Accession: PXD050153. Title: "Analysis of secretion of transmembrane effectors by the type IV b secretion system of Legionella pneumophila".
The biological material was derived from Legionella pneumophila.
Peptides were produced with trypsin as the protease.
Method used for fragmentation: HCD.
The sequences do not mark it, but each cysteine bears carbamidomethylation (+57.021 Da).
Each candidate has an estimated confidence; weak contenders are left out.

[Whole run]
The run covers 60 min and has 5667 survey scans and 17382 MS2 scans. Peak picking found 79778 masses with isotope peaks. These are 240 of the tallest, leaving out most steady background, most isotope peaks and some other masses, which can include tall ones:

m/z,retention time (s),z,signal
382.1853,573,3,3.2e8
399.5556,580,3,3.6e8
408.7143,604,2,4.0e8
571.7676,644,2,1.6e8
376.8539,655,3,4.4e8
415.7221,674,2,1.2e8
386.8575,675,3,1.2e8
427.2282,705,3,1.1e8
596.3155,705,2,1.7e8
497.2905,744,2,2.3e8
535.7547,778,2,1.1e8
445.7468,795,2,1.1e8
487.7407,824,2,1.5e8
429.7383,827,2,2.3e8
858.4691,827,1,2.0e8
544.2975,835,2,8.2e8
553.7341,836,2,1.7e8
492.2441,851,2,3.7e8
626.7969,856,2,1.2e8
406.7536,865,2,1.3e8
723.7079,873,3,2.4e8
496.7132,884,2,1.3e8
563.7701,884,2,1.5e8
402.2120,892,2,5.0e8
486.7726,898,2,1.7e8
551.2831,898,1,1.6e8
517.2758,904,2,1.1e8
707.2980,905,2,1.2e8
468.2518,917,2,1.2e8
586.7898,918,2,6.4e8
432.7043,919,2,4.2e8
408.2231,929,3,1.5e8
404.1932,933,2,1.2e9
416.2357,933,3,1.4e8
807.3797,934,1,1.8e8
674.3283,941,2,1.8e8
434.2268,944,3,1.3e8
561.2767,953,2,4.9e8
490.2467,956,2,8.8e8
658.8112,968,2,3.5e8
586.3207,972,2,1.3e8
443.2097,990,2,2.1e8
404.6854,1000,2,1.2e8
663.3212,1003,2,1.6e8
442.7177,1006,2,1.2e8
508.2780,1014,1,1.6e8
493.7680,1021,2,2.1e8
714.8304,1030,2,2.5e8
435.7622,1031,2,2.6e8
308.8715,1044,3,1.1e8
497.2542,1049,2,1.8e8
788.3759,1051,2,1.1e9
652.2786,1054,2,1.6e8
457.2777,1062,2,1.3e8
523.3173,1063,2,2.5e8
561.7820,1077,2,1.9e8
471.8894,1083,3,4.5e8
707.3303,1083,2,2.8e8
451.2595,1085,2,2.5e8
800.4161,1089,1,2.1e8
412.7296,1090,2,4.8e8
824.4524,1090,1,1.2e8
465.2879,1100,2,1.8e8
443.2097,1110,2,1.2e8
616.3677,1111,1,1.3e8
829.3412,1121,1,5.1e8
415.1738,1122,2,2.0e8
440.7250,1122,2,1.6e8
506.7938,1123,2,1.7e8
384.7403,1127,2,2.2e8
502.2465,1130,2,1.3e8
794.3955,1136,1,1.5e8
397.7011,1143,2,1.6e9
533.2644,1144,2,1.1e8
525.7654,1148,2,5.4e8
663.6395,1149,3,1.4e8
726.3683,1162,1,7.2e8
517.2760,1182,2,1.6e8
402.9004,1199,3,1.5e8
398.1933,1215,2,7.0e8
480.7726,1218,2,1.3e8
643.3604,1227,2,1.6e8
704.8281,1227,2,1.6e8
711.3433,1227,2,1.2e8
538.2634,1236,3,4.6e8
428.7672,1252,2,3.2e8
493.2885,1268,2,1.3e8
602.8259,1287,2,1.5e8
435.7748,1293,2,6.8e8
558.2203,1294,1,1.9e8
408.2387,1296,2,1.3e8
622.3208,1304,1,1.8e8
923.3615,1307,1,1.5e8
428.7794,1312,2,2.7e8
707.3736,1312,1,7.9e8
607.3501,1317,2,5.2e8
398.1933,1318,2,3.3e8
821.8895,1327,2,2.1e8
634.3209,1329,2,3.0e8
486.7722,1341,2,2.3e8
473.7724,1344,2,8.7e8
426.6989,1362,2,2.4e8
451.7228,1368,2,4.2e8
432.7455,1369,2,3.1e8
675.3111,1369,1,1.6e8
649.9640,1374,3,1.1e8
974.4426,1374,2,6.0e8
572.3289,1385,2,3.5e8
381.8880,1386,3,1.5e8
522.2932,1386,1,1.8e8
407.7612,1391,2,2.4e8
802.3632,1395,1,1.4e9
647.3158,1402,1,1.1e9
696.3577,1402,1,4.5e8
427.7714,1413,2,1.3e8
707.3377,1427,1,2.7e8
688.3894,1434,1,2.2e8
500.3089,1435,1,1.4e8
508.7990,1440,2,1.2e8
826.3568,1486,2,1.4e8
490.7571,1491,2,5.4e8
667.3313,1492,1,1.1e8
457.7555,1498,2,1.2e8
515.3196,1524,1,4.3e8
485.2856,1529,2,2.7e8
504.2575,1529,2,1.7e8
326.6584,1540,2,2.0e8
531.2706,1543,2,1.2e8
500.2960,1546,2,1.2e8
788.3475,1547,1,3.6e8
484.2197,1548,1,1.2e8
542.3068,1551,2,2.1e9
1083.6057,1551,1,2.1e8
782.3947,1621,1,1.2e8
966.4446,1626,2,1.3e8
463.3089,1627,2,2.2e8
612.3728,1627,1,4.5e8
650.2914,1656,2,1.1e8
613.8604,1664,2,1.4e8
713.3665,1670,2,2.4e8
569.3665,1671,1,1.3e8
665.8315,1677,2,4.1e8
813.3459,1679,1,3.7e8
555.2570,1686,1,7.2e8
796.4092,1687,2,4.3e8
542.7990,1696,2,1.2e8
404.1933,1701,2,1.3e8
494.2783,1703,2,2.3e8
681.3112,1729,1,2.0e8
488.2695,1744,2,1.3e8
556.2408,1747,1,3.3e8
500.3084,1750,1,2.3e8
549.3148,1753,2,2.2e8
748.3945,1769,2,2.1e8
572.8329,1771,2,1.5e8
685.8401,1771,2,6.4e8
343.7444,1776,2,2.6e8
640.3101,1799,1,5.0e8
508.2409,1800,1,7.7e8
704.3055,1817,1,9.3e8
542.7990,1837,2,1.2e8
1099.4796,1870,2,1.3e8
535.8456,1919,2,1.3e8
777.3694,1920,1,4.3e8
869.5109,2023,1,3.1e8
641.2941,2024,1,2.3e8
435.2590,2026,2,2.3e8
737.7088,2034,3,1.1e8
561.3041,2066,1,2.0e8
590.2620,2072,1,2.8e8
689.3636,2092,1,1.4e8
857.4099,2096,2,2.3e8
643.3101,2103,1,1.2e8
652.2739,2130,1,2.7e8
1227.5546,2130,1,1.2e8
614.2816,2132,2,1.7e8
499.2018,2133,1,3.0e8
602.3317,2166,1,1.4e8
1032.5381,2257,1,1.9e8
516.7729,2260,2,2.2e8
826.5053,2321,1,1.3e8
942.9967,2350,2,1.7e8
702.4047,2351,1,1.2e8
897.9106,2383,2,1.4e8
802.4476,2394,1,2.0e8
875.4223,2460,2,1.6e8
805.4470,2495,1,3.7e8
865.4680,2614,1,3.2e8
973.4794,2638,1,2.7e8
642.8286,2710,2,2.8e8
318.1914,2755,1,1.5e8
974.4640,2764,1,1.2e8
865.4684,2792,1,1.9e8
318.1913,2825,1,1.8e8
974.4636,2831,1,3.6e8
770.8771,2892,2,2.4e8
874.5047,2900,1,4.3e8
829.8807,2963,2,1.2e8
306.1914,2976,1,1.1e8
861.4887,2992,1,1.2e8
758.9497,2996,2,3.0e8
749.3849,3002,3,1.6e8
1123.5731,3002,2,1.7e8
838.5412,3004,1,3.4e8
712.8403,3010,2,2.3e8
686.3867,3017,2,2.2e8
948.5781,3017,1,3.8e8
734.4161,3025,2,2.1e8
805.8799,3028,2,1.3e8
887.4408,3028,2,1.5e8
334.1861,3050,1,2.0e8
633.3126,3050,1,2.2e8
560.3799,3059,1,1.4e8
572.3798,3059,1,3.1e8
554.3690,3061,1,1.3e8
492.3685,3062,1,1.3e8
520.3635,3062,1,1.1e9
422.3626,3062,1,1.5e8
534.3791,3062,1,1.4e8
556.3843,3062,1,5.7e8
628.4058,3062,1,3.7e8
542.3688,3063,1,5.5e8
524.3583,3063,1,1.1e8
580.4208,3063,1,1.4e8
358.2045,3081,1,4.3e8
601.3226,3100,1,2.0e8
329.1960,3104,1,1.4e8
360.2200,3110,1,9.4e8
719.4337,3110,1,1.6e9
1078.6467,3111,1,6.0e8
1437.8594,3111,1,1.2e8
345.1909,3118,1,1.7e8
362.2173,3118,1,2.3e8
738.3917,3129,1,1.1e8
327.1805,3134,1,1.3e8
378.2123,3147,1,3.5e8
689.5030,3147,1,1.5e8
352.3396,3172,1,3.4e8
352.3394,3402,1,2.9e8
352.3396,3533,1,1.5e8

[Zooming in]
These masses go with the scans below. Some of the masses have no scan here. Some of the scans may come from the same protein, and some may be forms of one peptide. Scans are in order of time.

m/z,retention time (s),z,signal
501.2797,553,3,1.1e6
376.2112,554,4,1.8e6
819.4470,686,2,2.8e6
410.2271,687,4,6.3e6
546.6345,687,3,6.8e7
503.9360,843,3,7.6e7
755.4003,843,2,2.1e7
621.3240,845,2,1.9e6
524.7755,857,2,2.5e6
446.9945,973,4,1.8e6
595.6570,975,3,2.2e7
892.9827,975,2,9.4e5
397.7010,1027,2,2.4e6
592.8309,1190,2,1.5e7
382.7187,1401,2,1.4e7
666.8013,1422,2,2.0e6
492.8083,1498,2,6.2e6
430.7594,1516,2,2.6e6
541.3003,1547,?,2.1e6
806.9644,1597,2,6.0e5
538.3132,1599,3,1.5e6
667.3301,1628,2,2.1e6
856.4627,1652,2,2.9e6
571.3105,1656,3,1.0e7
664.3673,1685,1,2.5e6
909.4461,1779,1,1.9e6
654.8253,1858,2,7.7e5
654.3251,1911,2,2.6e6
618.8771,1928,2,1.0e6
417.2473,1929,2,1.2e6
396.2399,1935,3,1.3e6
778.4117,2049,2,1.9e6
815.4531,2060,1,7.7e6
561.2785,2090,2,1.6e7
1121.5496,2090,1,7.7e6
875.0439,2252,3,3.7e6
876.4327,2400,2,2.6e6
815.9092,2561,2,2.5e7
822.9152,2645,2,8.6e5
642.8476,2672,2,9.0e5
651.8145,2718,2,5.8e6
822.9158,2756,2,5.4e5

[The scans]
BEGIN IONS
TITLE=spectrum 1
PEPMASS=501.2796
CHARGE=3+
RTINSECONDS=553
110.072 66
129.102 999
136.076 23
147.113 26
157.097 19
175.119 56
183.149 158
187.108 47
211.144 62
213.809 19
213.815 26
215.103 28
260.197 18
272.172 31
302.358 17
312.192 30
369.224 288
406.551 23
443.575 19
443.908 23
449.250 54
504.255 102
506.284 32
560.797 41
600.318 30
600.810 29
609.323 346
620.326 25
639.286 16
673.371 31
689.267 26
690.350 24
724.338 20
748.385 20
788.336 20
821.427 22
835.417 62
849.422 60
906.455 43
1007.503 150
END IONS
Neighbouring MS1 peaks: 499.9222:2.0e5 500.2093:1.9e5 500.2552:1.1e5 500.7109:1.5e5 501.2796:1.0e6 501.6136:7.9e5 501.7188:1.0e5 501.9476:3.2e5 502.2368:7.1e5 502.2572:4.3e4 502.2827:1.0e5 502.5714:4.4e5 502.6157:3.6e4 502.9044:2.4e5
Possible sequences: {"GVKPITASQNHPPR": "99%"}
Source protein: Lytic murein transglycosylase B (mltB, A0A4Q5N8K2)
Peak identities:
imm. H 110.072
a2 129.102
b2 157.097
y1 175.119
int(PI-CO) 183.149
int(PI) 211.144
y2 272.172
int(PIT) 312.192
y3 369.224
y11³⁺ 406.551
y12³⁺ 449.250
y9²⁺ 504.255
y4 506.284
y10²⁺ 560.797
y11-H2O²⁺ 600.318
y11-NH3²⁺ 600.810
y11²⁺ 609.323
y5 620.326
y12²⁺ 673.371
y6 748.385
y7 835.417
y8 906.455
y9 1007.503

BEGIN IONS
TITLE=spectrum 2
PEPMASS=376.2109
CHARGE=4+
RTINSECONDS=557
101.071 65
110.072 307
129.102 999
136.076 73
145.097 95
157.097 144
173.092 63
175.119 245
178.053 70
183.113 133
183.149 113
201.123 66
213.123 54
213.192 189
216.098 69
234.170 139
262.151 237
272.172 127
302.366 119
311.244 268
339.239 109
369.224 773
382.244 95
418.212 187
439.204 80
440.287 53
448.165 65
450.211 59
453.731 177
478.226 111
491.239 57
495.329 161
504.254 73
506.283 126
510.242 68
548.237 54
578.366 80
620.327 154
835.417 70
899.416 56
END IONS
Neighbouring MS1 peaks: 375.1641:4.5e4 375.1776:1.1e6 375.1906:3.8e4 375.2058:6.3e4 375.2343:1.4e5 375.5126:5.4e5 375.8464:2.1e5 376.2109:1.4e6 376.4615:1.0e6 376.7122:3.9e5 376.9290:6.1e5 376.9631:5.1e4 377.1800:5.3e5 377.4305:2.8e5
Same neutral mass as scan 1, at another charge and at about the same time. Shared peaks include that scan's b2, y1, y2, y3, y4, y5, y7 and y9²⁺.
Possible sequences: {"GVKPITASQNHPPR": "99%"}
Source protein: Lytic murein transglycosylase B (mltB, A0A4Q5N8K2)
Peak identities:
imm. Q 101.071
imm. H 110.072
a2 129.102
int(TA-CO) 145.097
b2 157.097
int(TA) 173.092
y1 175.119
b4-NH3²⁺ 183.113
int(SQ) 216.098
y2 272.172
int(KPI) 339.239
y3 369.224
b4 382.244
y7²⁺ 418.212
int(KPIT) 440.287
y8²⁺ 453.731
b5 495.329
y9²⁺ 504.254
y4 506.283
b6-H2O 578.366
y5 620.327
y7 835.417

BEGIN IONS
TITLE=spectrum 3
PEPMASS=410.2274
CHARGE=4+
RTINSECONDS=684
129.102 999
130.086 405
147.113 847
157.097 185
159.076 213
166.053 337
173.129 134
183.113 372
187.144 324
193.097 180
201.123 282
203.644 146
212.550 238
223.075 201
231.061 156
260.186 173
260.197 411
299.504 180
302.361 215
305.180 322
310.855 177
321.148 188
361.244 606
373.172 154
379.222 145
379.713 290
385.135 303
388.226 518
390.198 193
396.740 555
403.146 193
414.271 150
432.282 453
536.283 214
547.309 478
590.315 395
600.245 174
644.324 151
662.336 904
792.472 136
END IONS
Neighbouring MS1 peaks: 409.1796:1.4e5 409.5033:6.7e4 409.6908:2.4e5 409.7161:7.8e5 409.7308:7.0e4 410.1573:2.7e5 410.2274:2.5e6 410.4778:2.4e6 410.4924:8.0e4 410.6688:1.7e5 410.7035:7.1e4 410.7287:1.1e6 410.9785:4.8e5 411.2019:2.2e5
Possible sequences: {"KKPPINNPSDDATIK": "99%"}
Source protein: DotD (dotD, O52183)
Peak identities:
b2²⁺ 129.102
y1-NH3 130.086
y1 147.113
int(DD) 231.061
y2 260.197
y3 361.244
b7-NH3²⁺ 388.226
b7²⁺ 396.740
int(DDAT) 403.146
y4-H2O 414.271
y4 432.282
int(PPINN) 536.283
y5 547.309
y6-H2O 644.324
y6 662.336
b7 792.472

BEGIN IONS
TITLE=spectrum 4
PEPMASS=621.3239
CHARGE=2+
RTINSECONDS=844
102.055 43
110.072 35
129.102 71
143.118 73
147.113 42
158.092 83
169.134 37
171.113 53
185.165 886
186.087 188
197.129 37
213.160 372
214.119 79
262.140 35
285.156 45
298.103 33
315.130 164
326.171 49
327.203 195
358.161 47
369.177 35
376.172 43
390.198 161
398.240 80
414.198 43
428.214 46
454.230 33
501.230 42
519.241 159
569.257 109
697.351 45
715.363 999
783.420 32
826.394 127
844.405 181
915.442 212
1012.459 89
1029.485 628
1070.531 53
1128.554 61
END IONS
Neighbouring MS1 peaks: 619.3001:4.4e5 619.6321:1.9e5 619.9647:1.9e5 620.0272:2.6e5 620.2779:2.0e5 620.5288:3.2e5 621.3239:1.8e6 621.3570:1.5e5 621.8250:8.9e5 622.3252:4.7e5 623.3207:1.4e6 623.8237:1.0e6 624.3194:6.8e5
Possible sequences: {"IVNAEPVEGADK": "99%"}
Source protein: Methionine--tRNA ligase (metG, Q5ZRJ9)
Peak identities:
imm. E 102.055
y1-H2O 129.102
y1 147.113
int(NA-CO) 158.092
int(PV-CO) 169.134
a2 185.165
int(NA) 186.087
int(PV) 197.129
b2 213.160
int(VN) 214.119
y2 262.140
int(VNA) 285.156
int(NAE) 315.130
int(EPV) 326.171
b3 327.203
y4 390.198
b4 398.240
int(VNAE) 414.198
int(PVEGA) 454.230
y5-H2O 501.230
y5 519.241
int(PVEGAD) 569.257
y7-H2O 697.351
y7 715.363
y8-H2O 826.394
y8 844.405
y9 915.442
y10-NH3 1012.459
y10 1029.485
y11 1128.554

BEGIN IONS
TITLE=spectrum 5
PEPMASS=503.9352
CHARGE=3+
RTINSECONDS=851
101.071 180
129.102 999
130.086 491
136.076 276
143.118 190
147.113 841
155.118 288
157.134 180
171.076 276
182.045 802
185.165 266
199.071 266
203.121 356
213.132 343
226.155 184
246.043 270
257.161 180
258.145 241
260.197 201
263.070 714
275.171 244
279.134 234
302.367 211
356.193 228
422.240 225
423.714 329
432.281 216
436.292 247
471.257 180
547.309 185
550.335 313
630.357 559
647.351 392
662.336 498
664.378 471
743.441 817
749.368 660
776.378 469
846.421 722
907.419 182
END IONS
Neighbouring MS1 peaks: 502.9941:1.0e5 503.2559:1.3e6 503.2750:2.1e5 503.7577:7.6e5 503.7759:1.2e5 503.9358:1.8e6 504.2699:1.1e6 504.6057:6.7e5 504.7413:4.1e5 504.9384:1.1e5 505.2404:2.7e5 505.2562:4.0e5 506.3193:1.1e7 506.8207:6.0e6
Against scan 3, the neutral mass is about 128.10 Da lighter. Recurring here: that scan's y1, y2, y4, y5 and y6. Shifted by that mass: scan 3's b7 to 664.378 (b6 here).
Possible sequences: {"KPPINNPSDDATIK": "99%"}
Source protein: DotD (dotD, O52183)
Peak identities:
y1-H2O 129.102
y1-NH3 130.086
y1 147.113
b2 226.155
y2 260.197
int(PPIN) 422.240
y8²⁺ 423.714
y4 432.281
b4 436.292
y5 547.309
b5 550.335
b6-NH3 647.351
y6 662.336
b6 664.378
y7 749.368
y8 846.421

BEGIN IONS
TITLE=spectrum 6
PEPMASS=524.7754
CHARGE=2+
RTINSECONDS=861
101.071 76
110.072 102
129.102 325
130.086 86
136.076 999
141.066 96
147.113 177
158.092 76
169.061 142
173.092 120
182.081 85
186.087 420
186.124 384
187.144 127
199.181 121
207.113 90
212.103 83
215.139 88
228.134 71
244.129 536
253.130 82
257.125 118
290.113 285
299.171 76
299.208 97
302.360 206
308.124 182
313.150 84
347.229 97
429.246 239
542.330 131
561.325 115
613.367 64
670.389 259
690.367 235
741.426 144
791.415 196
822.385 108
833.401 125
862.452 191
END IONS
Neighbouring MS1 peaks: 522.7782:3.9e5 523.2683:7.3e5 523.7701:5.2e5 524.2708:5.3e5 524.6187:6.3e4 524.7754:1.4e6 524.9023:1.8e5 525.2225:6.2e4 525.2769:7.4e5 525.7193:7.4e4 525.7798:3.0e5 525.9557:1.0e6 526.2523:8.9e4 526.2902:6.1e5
Possible sequences: {"GSYAGAIGKPQ": "99%"}
Source protein: Lytic murein transglycosylase B (mltB, A0A4Q5N8K2)
Peak identities:
imm. Q 101.071
imm. Y 136.076
y2 244.129
b3-H2O 290.113
int(GAIG) 299.171
int(IGK) 299.208
b3 308.124
y4 429.246
y5 542.330
y6 613.367
y7 670.389
y8 741.426
Further peaks fit a co-eluting peptide: ANATEVDSLK, 2+, precursor 524.27. Ions: y1 147.113, b2 186.087, b3 257.125, y3 347.229, y5 561.325, y6 690.367, y7 791.415, y8 862.452

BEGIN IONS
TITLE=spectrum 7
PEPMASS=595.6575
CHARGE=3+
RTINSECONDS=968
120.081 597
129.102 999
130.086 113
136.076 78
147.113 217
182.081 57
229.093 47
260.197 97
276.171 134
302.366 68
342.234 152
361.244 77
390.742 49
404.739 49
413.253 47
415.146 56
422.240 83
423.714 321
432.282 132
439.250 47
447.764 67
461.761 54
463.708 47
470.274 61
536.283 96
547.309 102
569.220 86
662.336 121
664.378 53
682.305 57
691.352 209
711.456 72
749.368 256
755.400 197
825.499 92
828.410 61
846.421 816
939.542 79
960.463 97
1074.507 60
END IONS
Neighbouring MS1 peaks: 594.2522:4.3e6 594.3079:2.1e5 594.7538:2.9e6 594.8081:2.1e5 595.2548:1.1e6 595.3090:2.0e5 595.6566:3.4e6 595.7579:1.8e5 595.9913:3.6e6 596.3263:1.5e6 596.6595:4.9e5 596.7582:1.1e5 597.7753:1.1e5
Relative to scan 3, this peptide measures about 147.07 Da heavier. The peaks in common include scan 3's y1, y2, y3, y4, y5 and y6. Moved by the same mass, divided by the ion's charge: that scan's b7 to 939.542 (b8 here), b7²⁺ to 470.274 (b8²⁺ here).
Possible sequences: {"FKKPPINNPSDDATIK": "99%"}
Source protein: DotD (dotD, O52183)
Peak identities:
imm. F 120.081
y1-H2O 129.102
y1-NH3 130.086
y1 147.113
int(NN) 229.093
y2 260.197
b2 276.171
y3 361.244
b7-NH3²⁺ 404.739
b7²⁺ 413.253
int(PSDD) 415.146
int(PPIN) 422.240
y8²⁺ 423.714
y4 432.282
b8-NH3²⁺ 461.761
b8²⁺ 470.274
int(PPINN) 536.283
y5 547.309
y6 662.336
y13²⁺ 691.352
b6 711.456
y7 749.368
y14²⁺ 755.400
b7 825.499
y8-H2O 828.410
y8 846.421
b8 939.542
y9 960.463
y10 1074.507

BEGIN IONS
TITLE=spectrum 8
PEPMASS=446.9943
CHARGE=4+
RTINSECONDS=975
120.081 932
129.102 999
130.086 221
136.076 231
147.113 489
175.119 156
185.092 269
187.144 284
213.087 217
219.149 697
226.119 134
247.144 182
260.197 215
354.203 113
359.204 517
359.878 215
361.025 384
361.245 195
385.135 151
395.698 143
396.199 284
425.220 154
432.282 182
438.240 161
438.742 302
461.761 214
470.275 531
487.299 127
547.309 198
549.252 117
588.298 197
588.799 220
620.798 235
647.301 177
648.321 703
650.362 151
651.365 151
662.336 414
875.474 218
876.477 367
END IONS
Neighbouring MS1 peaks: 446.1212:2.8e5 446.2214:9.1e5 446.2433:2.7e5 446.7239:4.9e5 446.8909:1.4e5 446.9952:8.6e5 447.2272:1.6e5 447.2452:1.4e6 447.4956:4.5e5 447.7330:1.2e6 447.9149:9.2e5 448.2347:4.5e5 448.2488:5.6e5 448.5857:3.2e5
Same neutral mass as scan 7, in a different charge state and at about the same time. Recurring here: that scan's b8²⁺, y1, y2, y3, y4, y5 and y6.
Possible sequences: {"FKKPPINNPSDDATIK": "90%"}
Source protein: DotD (dotD, O52183)
Peak identities:
imm. F 120.081
y1-H2O 129.102
y1-NH3 130.086
y1 147.113
y2 260.197
y3 361.245
y4 432.282
b8-NH3²⁺ 461.761
b8²⁺ 470.275
y5 547.309
y6 662.336

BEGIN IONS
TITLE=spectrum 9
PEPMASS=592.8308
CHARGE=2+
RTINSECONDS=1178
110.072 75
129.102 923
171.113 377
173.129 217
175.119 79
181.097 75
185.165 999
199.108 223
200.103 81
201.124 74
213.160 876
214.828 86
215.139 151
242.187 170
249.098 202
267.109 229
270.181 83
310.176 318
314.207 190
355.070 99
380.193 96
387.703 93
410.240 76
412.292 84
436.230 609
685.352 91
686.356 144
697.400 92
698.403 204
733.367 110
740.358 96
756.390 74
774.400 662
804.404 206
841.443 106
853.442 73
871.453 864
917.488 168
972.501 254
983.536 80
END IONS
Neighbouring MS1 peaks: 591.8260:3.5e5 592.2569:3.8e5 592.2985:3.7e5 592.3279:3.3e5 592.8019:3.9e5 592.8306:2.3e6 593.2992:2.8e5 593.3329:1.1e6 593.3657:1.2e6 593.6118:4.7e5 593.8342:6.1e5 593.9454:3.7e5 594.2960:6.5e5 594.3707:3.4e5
Possible sequences: {"VITPPSKDNTL": "75%"}
Source protein: DotD (dotD, O52183), if the peptide is right
Peak identities:
int(TP-CO) 171.113
int(TP-H2O) 181.097
a2 185.165
int(TP) 199.108
b2 213.160
y2-H2O 215.139
b3 314.207
y7²⁺ 387.703
int(PPSK) 410.240
y8²⁺ 436.230
y7-H2O 756.390
y7 774.400
y8-H2O 853.442
y8 871.453
y9 972.501

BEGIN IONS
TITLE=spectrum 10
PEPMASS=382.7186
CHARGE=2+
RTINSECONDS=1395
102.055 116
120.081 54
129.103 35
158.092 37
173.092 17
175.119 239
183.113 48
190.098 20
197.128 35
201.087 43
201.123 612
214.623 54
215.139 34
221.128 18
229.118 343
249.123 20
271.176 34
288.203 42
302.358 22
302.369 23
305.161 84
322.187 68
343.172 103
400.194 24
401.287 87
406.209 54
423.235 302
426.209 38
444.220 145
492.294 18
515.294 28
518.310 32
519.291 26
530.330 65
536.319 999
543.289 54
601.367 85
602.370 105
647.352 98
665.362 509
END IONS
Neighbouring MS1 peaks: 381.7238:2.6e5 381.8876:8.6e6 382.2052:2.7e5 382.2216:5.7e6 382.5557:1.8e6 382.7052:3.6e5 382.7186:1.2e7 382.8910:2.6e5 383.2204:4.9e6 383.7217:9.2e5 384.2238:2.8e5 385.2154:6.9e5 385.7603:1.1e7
Possible sequences: no peptide assigned

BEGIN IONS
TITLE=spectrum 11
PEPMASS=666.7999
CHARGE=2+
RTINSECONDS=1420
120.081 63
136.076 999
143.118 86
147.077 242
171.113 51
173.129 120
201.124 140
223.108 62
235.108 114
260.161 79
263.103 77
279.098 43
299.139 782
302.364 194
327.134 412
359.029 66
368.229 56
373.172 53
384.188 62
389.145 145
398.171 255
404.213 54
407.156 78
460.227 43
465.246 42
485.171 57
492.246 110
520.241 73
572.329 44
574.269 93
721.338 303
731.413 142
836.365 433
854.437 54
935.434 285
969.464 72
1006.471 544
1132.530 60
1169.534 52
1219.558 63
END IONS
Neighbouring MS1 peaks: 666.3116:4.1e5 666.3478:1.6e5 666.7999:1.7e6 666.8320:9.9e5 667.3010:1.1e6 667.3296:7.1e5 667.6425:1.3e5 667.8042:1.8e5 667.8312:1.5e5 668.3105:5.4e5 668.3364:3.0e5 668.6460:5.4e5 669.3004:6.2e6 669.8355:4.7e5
Possible sequences: {"YYAVDFNNNGR": "99%"}
Source protein: Lytic murein transglycosylase B (mltB, A0A4Q5N8K2)
Peak identities:
imm. F 120.081
imm. Y 136.076
int(AV-CO) 143.118
int(AV) 171.113
int(YA) 235.108
int(DF) 263.103
a2 299.139
b2 327.134
b3 398.171
y4 460.227
y5 574.269
y6 721.338
y7 836.365
y8 935.434
y9 1006.471
y10 1169.534

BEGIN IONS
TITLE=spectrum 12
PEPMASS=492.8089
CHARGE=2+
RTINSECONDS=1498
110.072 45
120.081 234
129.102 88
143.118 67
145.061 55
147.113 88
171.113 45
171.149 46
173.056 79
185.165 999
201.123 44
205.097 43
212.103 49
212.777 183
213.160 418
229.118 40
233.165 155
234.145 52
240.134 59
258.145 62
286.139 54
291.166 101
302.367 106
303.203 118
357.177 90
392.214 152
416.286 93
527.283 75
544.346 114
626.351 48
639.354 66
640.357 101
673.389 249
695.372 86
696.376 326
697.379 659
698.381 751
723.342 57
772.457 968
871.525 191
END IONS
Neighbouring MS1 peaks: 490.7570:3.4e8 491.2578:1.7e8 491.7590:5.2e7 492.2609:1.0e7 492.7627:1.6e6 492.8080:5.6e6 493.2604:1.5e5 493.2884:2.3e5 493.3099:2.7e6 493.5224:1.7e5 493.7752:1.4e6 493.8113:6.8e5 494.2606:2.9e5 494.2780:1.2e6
Possible sequences: {"IVVEQLGVK": "99%"}
Source protein: Acyl carrier protein (acpP, A0A0C9PEF6)
Peak identities:
y1-H2O 129.102
int(LG-CO) 143.118
y1 147.113
int(LG) 171.113
a2 185.165
int(VE-CO) 201.123
b2 213.160
int(VE) 229.118
y3 303.203
int(VEQ) 357.177
y4 416.286
y5 544.346
y6 673.389
y7 772.457
y8 871.525

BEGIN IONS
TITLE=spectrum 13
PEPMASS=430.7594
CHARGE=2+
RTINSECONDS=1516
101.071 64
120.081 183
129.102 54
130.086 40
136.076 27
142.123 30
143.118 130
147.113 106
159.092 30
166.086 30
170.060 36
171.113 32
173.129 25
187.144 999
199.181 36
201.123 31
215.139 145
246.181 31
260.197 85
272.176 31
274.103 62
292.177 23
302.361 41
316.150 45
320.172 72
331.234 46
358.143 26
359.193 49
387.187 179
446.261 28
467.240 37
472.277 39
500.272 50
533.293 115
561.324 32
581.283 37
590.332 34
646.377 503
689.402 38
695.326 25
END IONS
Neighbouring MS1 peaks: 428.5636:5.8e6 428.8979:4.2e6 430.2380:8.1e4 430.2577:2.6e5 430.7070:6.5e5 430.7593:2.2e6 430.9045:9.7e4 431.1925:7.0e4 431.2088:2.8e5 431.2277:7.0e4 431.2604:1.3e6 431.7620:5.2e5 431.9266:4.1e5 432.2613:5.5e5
Possible sequences: {"TILSDAIK": "98%"}
Source protein: 6-phosphogluconolactonase (pgl, Q5ZYF5)
Peak identities:
y1-H2O 129.102
y1-NH3 130.086
y1 147.113
int(LS-CO) 173.129
a2 187.144
int(LS) 201.123
b2 215.139
y2 260.197
int(SDA) 274.103
int(LSD) 316.150
y3 331.234
int(LSDA) 387.187
y4 446.261
y5 533.293
y6 646.377

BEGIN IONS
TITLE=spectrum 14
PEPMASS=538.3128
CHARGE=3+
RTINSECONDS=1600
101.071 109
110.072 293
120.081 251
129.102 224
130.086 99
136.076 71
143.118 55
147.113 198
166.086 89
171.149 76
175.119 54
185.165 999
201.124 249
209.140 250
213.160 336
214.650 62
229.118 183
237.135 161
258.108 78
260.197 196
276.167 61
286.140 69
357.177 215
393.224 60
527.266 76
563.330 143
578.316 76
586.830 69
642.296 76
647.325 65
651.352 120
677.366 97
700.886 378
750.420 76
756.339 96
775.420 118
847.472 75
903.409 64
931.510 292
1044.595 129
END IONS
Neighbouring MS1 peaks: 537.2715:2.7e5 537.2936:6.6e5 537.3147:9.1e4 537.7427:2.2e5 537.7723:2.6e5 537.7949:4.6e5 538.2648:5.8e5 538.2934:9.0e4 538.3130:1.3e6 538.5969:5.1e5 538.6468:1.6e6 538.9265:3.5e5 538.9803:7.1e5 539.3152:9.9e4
Against scan 12, the neutral mass is about 628.31 Da heavier. Shared peaks include scan 12's b2 and y1. Moved by the same mass: scan 12's y3 to 931.510 (y8 here), y4 to 1044.595 (y9 here).
Possible sequences: {"IVVEQLGVKEEELK": "99%"}
Source protein: Acyl carrier protein (acpP, A0A0C9PEF6)
Peak identities:
imm. Q 101.071
y1-H2O 129.102
y1-NH3 130.086
y1 147.113
a2 185.165
int(VE-CO) 201.124
b2 213.160
int(VE) 229.118
int(EQ) 258.108
y2 260.197
int(VEQ) 357.177
y10-NH3²⁺ 578.316
y10²⁺ 586.830
y5 647.325
y11²⁺ 651.352
b12²⁺ 677.366
y12²⁺ 700.886
y13²⁺ 750.420
y6 775.420
y8 931.510
y9 1044.595

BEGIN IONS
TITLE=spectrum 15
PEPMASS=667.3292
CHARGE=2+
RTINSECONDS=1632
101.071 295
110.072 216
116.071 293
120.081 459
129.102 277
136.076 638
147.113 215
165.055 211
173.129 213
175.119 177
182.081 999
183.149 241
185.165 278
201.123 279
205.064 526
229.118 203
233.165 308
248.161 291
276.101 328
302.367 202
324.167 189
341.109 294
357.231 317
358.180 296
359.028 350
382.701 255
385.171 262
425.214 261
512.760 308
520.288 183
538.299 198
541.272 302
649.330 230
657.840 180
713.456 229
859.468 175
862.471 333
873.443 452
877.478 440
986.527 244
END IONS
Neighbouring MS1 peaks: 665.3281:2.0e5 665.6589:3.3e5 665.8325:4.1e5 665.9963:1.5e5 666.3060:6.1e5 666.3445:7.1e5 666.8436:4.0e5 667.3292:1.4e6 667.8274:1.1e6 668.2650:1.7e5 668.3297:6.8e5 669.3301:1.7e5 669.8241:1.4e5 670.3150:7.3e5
Possible sequences: {"SVHTLEPIM[Oxidation]GAY": "99%"}
Source protein: Uncharacterized protein (Q8RNN8)
Peak identities:
imm. H 110.072
imm. Y 136.076
y1 182.081
int(M[Oxidation]GA) 276.101
b3 324.167
int(PIM[Oxidation]) 358.180
b7²⁺ 382.701
b4 425.214
b9²⁺ 512.760
b5-H2O 520.288
b5 538.299
b10²⁺ 541.272
b6-H2O 649.330
b8-H2O 859.468
b8 877.478

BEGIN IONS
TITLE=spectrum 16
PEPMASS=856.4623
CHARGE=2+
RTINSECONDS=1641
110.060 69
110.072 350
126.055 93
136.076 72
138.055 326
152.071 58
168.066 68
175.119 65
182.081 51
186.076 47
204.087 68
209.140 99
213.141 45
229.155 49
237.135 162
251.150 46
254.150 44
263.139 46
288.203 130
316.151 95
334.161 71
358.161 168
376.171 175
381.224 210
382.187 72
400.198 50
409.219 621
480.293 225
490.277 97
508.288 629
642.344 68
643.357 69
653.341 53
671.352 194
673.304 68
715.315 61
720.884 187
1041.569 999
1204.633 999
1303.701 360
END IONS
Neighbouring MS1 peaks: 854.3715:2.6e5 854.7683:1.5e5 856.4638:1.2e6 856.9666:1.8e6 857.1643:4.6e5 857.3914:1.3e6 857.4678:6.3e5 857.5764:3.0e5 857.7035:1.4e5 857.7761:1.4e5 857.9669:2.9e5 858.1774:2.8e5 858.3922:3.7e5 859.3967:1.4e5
Possible sequences: {"ASIHVYPNSQVVELR": "90%"}
Source protein: DotD (dotD, O52183)
Peak identities:
imm. H 110.072
imm. Y 136.076
y1 175.119
int(HV-CO) 209.140
int(HV) 237.135
int(IH) 251.150
b3-H2O 254.150
int(VY) 263.139
y2 288.203
a4 381.224
int(HVY) 400.198
b4 409.219
a5 480.293
b5-H2O 490.277
b5 508.288
a6 643.357
b6-H2O 653.341
b6 671.352
y12²⁺ 720.884
y9 1041.569
y10 1204.633
y11 1303.701

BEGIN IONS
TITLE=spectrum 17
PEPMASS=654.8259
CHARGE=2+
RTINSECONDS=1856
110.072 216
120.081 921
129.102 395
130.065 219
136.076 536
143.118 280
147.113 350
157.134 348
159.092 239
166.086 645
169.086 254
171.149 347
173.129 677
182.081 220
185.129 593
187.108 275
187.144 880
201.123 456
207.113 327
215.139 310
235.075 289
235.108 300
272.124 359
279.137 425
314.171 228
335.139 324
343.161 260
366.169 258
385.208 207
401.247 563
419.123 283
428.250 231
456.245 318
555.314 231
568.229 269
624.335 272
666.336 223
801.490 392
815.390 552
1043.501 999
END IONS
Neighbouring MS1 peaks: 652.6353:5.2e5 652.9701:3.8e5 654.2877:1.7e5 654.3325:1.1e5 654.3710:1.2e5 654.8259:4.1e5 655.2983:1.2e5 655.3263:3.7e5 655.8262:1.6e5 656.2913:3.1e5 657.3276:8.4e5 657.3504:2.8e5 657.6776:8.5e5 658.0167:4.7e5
Possible sequences: {"LAEAAVSVSDSM[Oxidation]L": "90%"}
Source protein: DotD (dotD, O52183)
Peak identities:
a2 157.134
b2 185.129
y2-CH4SO 215.139
int(AEA) 272.124
y2 279.137
b3 314.171
int(AEAA) 343.161
y3 366.169
b4 385.208
a5 428.250
b5 456.245
b6 555.314
y5 568.229
b7-H2O 624.335

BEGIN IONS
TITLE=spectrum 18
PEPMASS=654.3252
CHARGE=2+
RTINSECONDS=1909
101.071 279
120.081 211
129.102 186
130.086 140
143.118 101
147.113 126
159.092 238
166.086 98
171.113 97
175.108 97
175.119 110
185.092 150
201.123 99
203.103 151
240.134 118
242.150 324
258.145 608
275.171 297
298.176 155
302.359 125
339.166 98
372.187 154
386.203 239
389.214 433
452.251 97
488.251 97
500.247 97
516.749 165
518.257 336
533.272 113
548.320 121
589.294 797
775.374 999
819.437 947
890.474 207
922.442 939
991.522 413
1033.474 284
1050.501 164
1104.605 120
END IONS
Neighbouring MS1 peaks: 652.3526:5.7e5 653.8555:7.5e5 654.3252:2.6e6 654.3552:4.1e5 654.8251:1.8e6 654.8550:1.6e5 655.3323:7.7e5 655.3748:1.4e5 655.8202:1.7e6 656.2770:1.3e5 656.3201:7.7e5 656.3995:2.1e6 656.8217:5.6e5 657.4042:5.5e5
Possible sequences: {"SGLQFWAENQK": "99%"}
Source protein: Lytic murein transglycosylase B (mltB, A0A4Q5N8K2)
Peak identities:
imm. Q 101.071
imm. F 120.081
y1-H2O 129.102
y1-NH3 130.086
int(GL-CO) 143.118
y1 147.113
imm. W 159.092
int(GL) 171.113
b3-H2O 240.134
int(LQ) 242.150
b3 258.145
y2 275.171
y3-NH3 372.187
b4 386.203
y3 389.214
y4-H2O 500.247
y8-H2O²⁺ 516.749
y4 518.257
b5 533.272
y5 589.294
y6 775.374
y7 922.442
b9 1033.474
y8 1050.501

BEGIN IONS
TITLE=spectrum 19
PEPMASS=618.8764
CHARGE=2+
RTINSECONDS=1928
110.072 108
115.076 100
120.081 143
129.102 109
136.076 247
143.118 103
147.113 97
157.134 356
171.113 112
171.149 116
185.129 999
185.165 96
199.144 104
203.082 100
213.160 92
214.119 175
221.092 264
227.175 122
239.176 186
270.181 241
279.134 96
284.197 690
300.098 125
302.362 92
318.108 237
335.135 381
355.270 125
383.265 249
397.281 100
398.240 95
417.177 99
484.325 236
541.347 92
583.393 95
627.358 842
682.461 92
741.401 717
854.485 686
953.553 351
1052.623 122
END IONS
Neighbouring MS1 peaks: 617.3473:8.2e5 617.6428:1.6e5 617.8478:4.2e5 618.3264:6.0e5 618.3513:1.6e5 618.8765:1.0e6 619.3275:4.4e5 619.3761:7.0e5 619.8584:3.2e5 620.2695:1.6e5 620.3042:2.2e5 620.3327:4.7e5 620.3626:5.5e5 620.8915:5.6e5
Possible sequences: {"IAVVINPIAGGGR": "90%"}
Source protein: Diacylglycerol kinase family lipid kinase (JBK99_06805, A0AAN5TAZ8)
Peak identities:
int(AV-CO) 143.118
a2 157.134
int(AV) 171.113
int(VV-CO) 171.149
b2 185.129
int(VI-CO) 185.165
int(VV) 199.144
int(VI) 213.160
int(AVV) 270.181
b3 284.197
a4 355.270
b4 383.265
y7 627.358
y8 741.401
y9 854.485
y10 953.553
y11 1052.623

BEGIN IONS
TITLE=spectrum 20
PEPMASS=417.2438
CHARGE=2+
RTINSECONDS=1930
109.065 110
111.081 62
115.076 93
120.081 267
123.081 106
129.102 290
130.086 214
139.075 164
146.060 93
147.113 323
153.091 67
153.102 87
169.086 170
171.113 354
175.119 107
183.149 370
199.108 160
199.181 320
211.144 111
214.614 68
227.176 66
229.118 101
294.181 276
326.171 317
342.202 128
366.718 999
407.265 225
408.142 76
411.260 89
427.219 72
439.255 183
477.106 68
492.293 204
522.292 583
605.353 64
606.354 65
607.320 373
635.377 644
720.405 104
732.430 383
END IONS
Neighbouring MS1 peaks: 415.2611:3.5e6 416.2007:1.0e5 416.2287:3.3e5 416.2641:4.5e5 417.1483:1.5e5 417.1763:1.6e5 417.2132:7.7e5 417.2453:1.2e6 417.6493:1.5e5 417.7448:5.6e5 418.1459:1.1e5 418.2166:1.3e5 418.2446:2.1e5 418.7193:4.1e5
Possible sequences: {"TPIDLFK": "99%"}
Source protein: 6-phosphogluconolactonase (pgl, Q5ZYF5)
Peak identities:
imm. F 120.081
y1-H2O 129.102
y1-NH3 130.086
y1 147.113
a2 171.113
int(PI-CO) 183.149
b2 199.108
int(PI) 211.144
int(ID) 229.118
y2 294.181
int(PID) 326.171
int(IDL) 342.202
y6²⁺ 366.718
y3 407.265
b4 427.219
int(PIDL) 439.255
y4 522.292
y5 635.377
y6 732.430

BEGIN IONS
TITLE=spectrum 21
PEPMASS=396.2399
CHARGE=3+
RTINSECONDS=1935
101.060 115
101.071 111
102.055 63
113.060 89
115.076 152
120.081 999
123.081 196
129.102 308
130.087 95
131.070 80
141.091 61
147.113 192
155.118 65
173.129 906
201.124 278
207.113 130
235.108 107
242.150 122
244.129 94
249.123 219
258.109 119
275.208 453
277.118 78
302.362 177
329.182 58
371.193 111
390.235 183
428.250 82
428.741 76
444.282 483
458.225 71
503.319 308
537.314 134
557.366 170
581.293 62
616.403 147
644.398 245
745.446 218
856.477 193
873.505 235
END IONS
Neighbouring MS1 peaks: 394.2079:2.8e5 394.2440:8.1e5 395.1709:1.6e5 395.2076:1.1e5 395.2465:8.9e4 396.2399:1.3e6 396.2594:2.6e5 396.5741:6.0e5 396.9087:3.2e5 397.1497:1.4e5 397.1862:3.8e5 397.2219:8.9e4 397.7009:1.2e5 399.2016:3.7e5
Possible sequences: {"LSIQEIIDKK": "99%"}
Source protein: Uncharacterized protein (Q8RNN8)
Peak identities:
imm. Q 101.071
imm. E 102.055
y1-H2O 129.102
y1-NH3 130.087
y1 147.113
a2 173.129
b2 201.124
int(IQ) 242.150
int(DK) 244.129
int(QE) 258.109
y2 275.208
int(SIQ) 329.182
int(IQE) 371.193
y3 390.235
y7-H2O²⁺ 428.250
y7-NH3²⁺ 428.741
int(SIQE) 458.225
y4 503.319
y9²⁺ 537.314
y5 616.403
y6 745.446
y7-NH3 856.477
y7 873.505

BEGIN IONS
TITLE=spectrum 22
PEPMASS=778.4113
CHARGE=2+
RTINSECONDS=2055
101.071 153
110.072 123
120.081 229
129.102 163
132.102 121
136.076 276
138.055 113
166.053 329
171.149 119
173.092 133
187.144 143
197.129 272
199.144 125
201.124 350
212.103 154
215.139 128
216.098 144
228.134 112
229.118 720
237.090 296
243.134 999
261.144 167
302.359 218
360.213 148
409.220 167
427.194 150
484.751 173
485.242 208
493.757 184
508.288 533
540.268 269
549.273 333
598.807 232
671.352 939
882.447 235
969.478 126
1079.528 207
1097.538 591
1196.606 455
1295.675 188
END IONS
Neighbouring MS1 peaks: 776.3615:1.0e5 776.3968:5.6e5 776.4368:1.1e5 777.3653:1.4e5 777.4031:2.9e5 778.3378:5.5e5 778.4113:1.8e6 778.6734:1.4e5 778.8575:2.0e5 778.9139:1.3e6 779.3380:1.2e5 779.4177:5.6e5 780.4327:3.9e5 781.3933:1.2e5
Compared with scan 16, this peptide measures about 156.10 Da lighter. Recurring here: that scan's b4, b5 and b6. Shifted by that mass: scan 16's y2 to 132.102 (y1 here).
Possible sequences: {"ASIHVYPNSQVVEL": "99%"}
Source protein: DotD (dotD, O52183)
Peak identities:
imm. Q 101.071
imm. H 110.072
y1 132.102
imm. Y 136.076
int(VV-CO) 171.149
int(VV) 199.144
int(SI) 201.124
int(PN) 212.103
int(SQ) 216.098
int(QV) 228.134
int(VE) 229.118
y2-H2O 243.134
y2 261.144
y3 360.213
b4 409.220
int(PNSQ) 427.194
b9²⁺ 485.242
b5 508.288
b10-H2O²⁺ 540.268
b10²⁺ 549.273
b11²⁺ 598.807
b6 671.352
b8 882.447
b9 969.478
b10-H2O 1079.528
b10 1097.538
b11 1196.606
b12 1295.675

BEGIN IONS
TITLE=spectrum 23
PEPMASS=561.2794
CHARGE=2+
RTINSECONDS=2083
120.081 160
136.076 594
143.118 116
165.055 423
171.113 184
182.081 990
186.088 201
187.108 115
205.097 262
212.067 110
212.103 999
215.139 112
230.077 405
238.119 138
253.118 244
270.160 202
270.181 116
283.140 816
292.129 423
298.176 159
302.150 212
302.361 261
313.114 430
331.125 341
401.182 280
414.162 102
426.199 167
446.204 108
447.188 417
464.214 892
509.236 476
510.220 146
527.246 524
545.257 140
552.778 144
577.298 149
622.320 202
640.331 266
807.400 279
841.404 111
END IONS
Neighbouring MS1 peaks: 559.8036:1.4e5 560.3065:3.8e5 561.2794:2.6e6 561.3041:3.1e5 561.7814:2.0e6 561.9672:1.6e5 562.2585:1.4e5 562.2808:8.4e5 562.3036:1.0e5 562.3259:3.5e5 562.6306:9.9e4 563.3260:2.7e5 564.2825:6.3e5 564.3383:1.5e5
Possible sequences: {"DNTLTIPNAY": "99%"}
Source protein: DotD (dotD, O52183)
Peak identities:
imm. Y 136.076
y1 182.081
int(NA) 186.088
b2-H2O 212.067
int(PN) 212.103
int(TL) 215.139
b2 230.077
y2 253.118
int(PNA) 283.140
b3-H2O 313.114
b3 331.125
b4-H2O 426.199
y4-H2O 446.204
y4-NH3 447.188
y4 464.214
b5-H2O 527.246
b5 545.257
y5 577.298
b6-H2O 640.331

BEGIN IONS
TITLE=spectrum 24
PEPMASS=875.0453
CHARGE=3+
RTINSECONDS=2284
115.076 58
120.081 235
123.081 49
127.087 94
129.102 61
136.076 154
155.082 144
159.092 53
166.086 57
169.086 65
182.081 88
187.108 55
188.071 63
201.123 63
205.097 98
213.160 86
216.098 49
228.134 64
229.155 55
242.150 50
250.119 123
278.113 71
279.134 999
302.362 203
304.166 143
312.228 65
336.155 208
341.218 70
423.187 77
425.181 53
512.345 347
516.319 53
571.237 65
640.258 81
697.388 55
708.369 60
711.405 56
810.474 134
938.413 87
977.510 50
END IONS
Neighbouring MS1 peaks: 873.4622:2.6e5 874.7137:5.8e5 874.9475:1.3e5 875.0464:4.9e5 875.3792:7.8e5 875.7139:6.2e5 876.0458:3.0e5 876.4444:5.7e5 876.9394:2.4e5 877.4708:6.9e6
Possible sequences: unidentified

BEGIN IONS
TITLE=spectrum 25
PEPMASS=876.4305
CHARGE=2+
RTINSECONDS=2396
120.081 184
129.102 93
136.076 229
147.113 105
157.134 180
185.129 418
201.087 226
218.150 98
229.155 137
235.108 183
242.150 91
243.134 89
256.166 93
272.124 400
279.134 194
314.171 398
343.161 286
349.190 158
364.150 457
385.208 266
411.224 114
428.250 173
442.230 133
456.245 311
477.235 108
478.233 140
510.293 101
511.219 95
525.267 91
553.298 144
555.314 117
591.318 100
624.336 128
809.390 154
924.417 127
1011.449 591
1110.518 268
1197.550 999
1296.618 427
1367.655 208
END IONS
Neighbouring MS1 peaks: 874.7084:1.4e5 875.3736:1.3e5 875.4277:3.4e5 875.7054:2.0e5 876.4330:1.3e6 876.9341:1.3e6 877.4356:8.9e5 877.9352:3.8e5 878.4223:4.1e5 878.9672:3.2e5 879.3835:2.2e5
Relative to scan 17, the neutral mass is about 443.21 Da heavier. Shared peaks include that scan's b2, b3, b4, b5 and b6. Moved by the same mass: scan 17's y3 to 809.390 (y7 here), y5 to 1011.449 (y9 here).
Possible sequences: {"LAEAAVSVSDSMLEMAK": "99%"}
Source protein: DotD (dotD, O52183)
Peak identities:
y1-H2O 129.102
y1 147.113
a2 157.134
b2 185.129
int(AE) 201.087
y2 218.150
int(AAV) 242.150
int(LE) 243.134
int(AEA) 272.124
b3 314.171
int(AEAA) 343.161
y3 349.190
b4 385.208
a5 428.250
b5 456.245
y4 478.233
b6 555.314
y5 591.318
b7-H2O 624.336
y7 809.390
y8 924.417
y9 1011.449
y10 1110.518
y11 1197.550
y12 1296.618
y13 1367.655

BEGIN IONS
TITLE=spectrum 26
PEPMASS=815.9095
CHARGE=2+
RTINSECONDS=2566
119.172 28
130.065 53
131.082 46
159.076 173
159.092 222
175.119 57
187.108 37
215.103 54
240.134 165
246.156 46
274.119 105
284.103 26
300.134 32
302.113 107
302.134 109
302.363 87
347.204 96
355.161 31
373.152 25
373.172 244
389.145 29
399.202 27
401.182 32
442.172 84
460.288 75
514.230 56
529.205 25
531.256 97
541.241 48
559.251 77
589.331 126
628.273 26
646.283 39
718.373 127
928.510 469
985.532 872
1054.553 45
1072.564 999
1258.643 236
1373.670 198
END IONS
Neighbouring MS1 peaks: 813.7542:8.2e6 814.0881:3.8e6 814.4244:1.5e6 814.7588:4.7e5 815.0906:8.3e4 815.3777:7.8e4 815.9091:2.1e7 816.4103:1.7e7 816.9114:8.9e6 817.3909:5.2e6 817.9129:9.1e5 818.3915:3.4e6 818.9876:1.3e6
Possible sequences: {"ASVDWSGPIEELTAR": "99%"}
Source protein: DotD (dotD, O52183)
Peak identities:
a2 131.082
b2 159.076
imm. W 159.092
y1 175.119
int(SV) 187.108
int(VD) 215.103
b3-H2O 240.134
y2 246.156
int(WS) 274.119
int(DW) 302.113
int(SVD) 302.134
y3 347.204
b4-H2O 355.161
b4 373.172
int(DWS) 389.145
int(VDW) 401.182
y4 460.288
a5 531.256
b5-H2O 541.241
b5 559.251
y5 589.331
b6-H2O 628.273
b6 646.283
y6 718.373
y8 928.510
y9 985.532
y10-H2O 1054.553
y10 1072.564
y11 1258.643
y12 1373.670

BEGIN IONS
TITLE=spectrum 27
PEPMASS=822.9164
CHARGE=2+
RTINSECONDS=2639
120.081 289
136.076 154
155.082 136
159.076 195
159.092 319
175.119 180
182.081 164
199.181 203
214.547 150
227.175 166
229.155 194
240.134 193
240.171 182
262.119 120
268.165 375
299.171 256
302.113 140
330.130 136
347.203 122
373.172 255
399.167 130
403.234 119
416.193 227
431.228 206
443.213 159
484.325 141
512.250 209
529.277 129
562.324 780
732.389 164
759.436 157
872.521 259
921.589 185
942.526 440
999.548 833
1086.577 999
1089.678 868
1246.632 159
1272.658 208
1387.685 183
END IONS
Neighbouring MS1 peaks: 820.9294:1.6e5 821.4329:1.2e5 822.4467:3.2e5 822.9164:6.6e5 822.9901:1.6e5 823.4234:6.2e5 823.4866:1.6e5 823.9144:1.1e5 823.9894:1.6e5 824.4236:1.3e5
Possible sequences: {"ASVDWSGPIE[Methyl]ELTAR": "45%", "ASVDWSGPIEE[Methyl]LTAR": "45%"}
Positional isomers that this scan does not fully resolve.
Source protein: DotD (dotD, O52183)
Peak identities for the first candidate:
b2 159.076
imm. W 159.092
y1 175.119
b3-H2O 240.134
int(GPI) 268.165
y3 347.203
b4 373.172
y6 732.389
y8 942.526
y9 999.548
y10 1086.577
y11 1272.658
y12 1387.685

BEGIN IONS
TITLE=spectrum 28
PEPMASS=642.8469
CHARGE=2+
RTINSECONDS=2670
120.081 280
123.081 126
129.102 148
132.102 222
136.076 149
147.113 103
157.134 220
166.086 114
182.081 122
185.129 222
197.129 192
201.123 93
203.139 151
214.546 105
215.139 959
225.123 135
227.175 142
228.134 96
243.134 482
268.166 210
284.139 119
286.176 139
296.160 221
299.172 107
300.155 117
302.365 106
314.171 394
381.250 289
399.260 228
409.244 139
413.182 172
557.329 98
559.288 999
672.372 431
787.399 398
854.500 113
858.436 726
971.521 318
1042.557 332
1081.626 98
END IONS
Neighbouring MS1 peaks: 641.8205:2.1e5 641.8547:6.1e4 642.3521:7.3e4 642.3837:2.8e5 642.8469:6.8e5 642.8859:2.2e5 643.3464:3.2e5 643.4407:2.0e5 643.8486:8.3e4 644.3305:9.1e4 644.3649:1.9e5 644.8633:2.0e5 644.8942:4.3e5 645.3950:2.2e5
Possible sequences: {"ELALADLPWEK": "99%"}
Source protein: 6-phosphogluconolactonase (pgl, Q5ZYF5)
Peak identities:
y1-H2O 129.102
y1 147.113
int(LA-CO) 157.134
int(LA) 185.129
a2 215.139
b2-H2O 225.123
b2 243.134
int(PW) 284.139
a3 286.176
b3-H2O 296.160
int(LAD) 300.155
b3 314.171
b4-H2O 409.244
int(PWE) 413.182
y4 559.288
y5 672.372
y6 787.399
y7 858.436
y8 971.521
y9 1042.557

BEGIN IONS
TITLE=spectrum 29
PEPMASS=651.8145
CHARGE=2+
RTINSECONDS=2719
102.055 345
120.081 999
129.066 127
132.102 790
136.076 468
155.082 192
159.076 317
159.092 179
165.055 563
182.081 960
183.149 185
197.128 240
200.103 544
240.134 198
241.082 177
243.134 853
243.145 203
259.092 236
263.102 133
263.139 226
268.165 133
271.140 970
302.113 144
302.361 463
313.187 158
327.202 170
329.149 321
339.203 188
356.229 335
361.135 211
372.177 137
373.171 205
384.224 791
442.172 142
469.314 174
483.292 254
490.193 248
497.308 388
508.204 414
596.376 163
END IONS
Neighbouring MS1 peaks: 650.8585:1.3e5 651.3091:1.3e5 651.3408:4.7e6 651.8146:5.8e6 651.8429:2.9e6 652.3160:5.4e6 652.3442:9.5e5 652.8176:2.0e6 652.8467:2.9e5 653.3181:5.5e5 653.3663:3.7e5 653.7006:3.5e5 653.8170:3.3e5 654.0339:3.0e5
Relative to scan 26, this peptide measures about 328.19 Da lighter. The peaks in common include that scan's b2 and b4. Shifted by that mass: that scan's y4 to 132.102 (y1 here).
Possible sequences: {"ASVDWSGPIEEL": "75%"}
Source protein: DotD (dotD, O52183), if the peptide is right
Peak identities:
imm. E 102.055
y1 132.102
b2 159.076
imm. W 159.092
b3-H2O 240.134
y2-H2O 243.134
y3-H2O 372.177
b4 373.171

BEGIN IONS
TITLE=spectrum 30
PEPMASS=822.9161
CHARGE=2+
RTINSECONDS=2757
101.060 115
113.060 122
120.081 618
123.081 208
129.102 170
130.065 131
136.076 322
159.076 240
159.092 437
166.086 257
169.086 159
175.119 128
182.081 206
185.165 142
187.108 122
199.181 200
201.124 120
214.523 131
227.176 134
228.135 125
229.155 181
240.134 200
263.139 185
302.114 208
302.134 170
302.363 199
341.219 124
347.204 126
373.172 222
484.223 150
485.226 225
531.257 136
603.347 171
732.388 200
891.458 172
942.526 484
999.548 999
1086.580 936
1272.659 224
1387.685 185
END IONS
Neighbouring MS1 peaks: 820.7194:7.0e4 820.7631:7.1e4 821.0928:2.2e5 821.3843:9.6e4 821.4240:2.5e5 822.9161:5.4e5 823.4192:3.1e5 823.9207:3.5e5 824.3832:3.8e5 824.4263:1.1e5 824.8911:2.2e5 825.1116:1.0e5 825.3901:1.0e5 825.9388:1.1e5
Compared with scan 26, this peptide measures about 14.01 Da heavier. Recurring here: scan 26's b2, b4, y1 and y3. Shifted by that mass: scan 26's y5 to 603.347, y6 to 732.388, y8 to 942.526, y9 to 999.548, y10 to 1086.580.
Possible sequences: {"ASVDWSGPIEE[Methyl]LTAR": "85%"}
Source protein: DotD (dotD, O52183)
Peak identities:
b2 159.076
imm. W 159.092
y1 175.119
int(SV) 187.108
b3-H2O 240.134
int(DW) 302.114
int(SVD) 302.134
y3 347.204
b4 373.172
y5 603.347
y6 732.388
y8 942.526
y9 999.548
y10 1086.580
y11 1272.659
y12 1387.685

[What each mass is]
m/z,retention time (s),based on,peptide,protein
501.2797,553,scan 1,GVKPITASQNHPPR,mltB
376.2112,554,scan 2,GVKPITASQNHPPR,mltB
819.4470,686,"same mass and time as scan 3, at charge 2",KKPPINNPSDDATIK,dotD
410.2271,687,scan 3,KKPPINNPSDDATIK,dotD
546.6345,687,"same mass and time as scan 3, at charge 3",KKPPINNPSDDATIK,dotD
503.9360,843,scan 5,KPPINNPSDDATIK,dotD
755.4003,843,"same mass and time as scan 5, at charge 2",KPPINNPSDDATIK,dotD
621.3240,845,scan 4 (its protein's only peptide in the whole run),IVNAEPVEGADK,metG (rests on one peptide)
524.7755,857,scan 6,GSYAGAIGKPQ,mltB
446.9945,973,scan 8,FKKPPINNPSDDATIK,dotD
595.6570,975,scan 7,FKKPPINNPSDDATIK,dotD
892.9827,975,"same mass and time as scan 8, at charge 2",FKKPPINNPSDDATIK,dotD
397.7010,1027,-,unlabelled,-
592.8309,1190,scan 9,VITPPSKDNTL (uncertain),"dotD, if the peptide is right"
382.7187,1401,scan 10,unlabelled,-
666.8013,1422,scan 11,YYAVDFNNNGR,mltB
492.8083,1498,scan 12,IVVEQLGVK,acpP
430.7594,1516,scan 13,TILSDAIK,pgl
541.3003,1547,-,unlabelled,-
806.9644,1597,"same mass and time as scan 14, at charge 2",IVVEQLGVKEEELK,acpP
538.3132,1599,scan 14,IVVEQLGVKEEELK,acpP
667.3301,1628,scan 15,SVHTLEPIM[Oxidation]GAY,Uncharacterized protein (Q8RNN8)
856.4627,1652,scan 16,ASIHVYPNSQVVELR,dotD
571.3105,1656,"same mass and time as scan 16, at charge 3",ASIHVYPNSQVVELR,dotD
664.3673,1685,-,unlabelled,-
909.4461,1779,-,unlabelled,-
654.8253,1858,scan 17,LAEAAVSVSDSM[Oxidation]L,dotD
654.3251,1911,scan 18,SGLQFWAENQK,mltB
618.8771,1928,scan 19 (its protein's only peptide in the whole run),IAVVINPIAGGGR,Diacylglycerol kinase family lipid kinase (A0AAN5TAZ8) (rests on one peptide)
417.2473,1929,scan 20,TPIDLFK,pgl
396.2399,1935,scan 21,LSIQEIIDKK,Uncharacterized protein (Q8RNN8)
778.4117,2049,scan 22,ASIHVYPNSQVVEL,dotD
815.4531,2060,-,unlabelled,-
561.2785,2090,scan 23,DNTLTIPNAY,dotD
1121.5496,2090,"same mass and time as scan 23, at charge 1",DNTLTIPNAY,dotD
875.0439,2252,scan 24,unlabelled,-
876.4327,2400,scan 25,LAEAAVSVSDSMLEMAK,dotD
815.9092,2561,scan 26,ASVDWSGPIEELTAR,dotD
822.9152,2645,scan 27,ASVDWSGPIE[Methyl]ELTAR (site uncertain),dotD
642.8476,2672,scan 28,ELALADLPWEK,pgl
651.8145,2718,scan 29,ASVDWSGPIEEL (uncertain),"dotD, if the peptide is right"
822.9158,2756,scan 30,ASVDWSGPIEE[Methyl]LTAR,dotD

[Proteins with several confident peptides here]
- Scans 1, 2, 6, 11 and 18: 4 peptides of Lytic murein transglycosylase B (mltB, A0A4Q5N8K2). These scans cover residues 99-109, 185-195, 203-213 and 274-287 of its 347 residues.
- Scans 3, 5, 7, 8, 16, 17, 22, 23, 25, 26, 27 and 30: 9 peptides of DotD (dotD, O52183). These scans cover residues 25-57, 68-77, 83-97 and 143-157 of its 163 residues. Scans 9 and 29 may belong here too.
- Scans 12 and 14: 2 peptides of Acyl carrier protein (acpP, A0A0C9PEF6). These scans cover residues 11-24 of its 82 residues.
- Scans 13, 20 and 28: 3 peptides of 6-phosphogluconolactonase (pgl, Q5ZYF5). These scans cover residues 28-35 and 49-66 of its 243 residues.
- Scans 15 and 21: 2 peptides of Uncharacterized protein (Q8RNN8). These scans cover residues 58-67 and 214-225 of its 294 residues.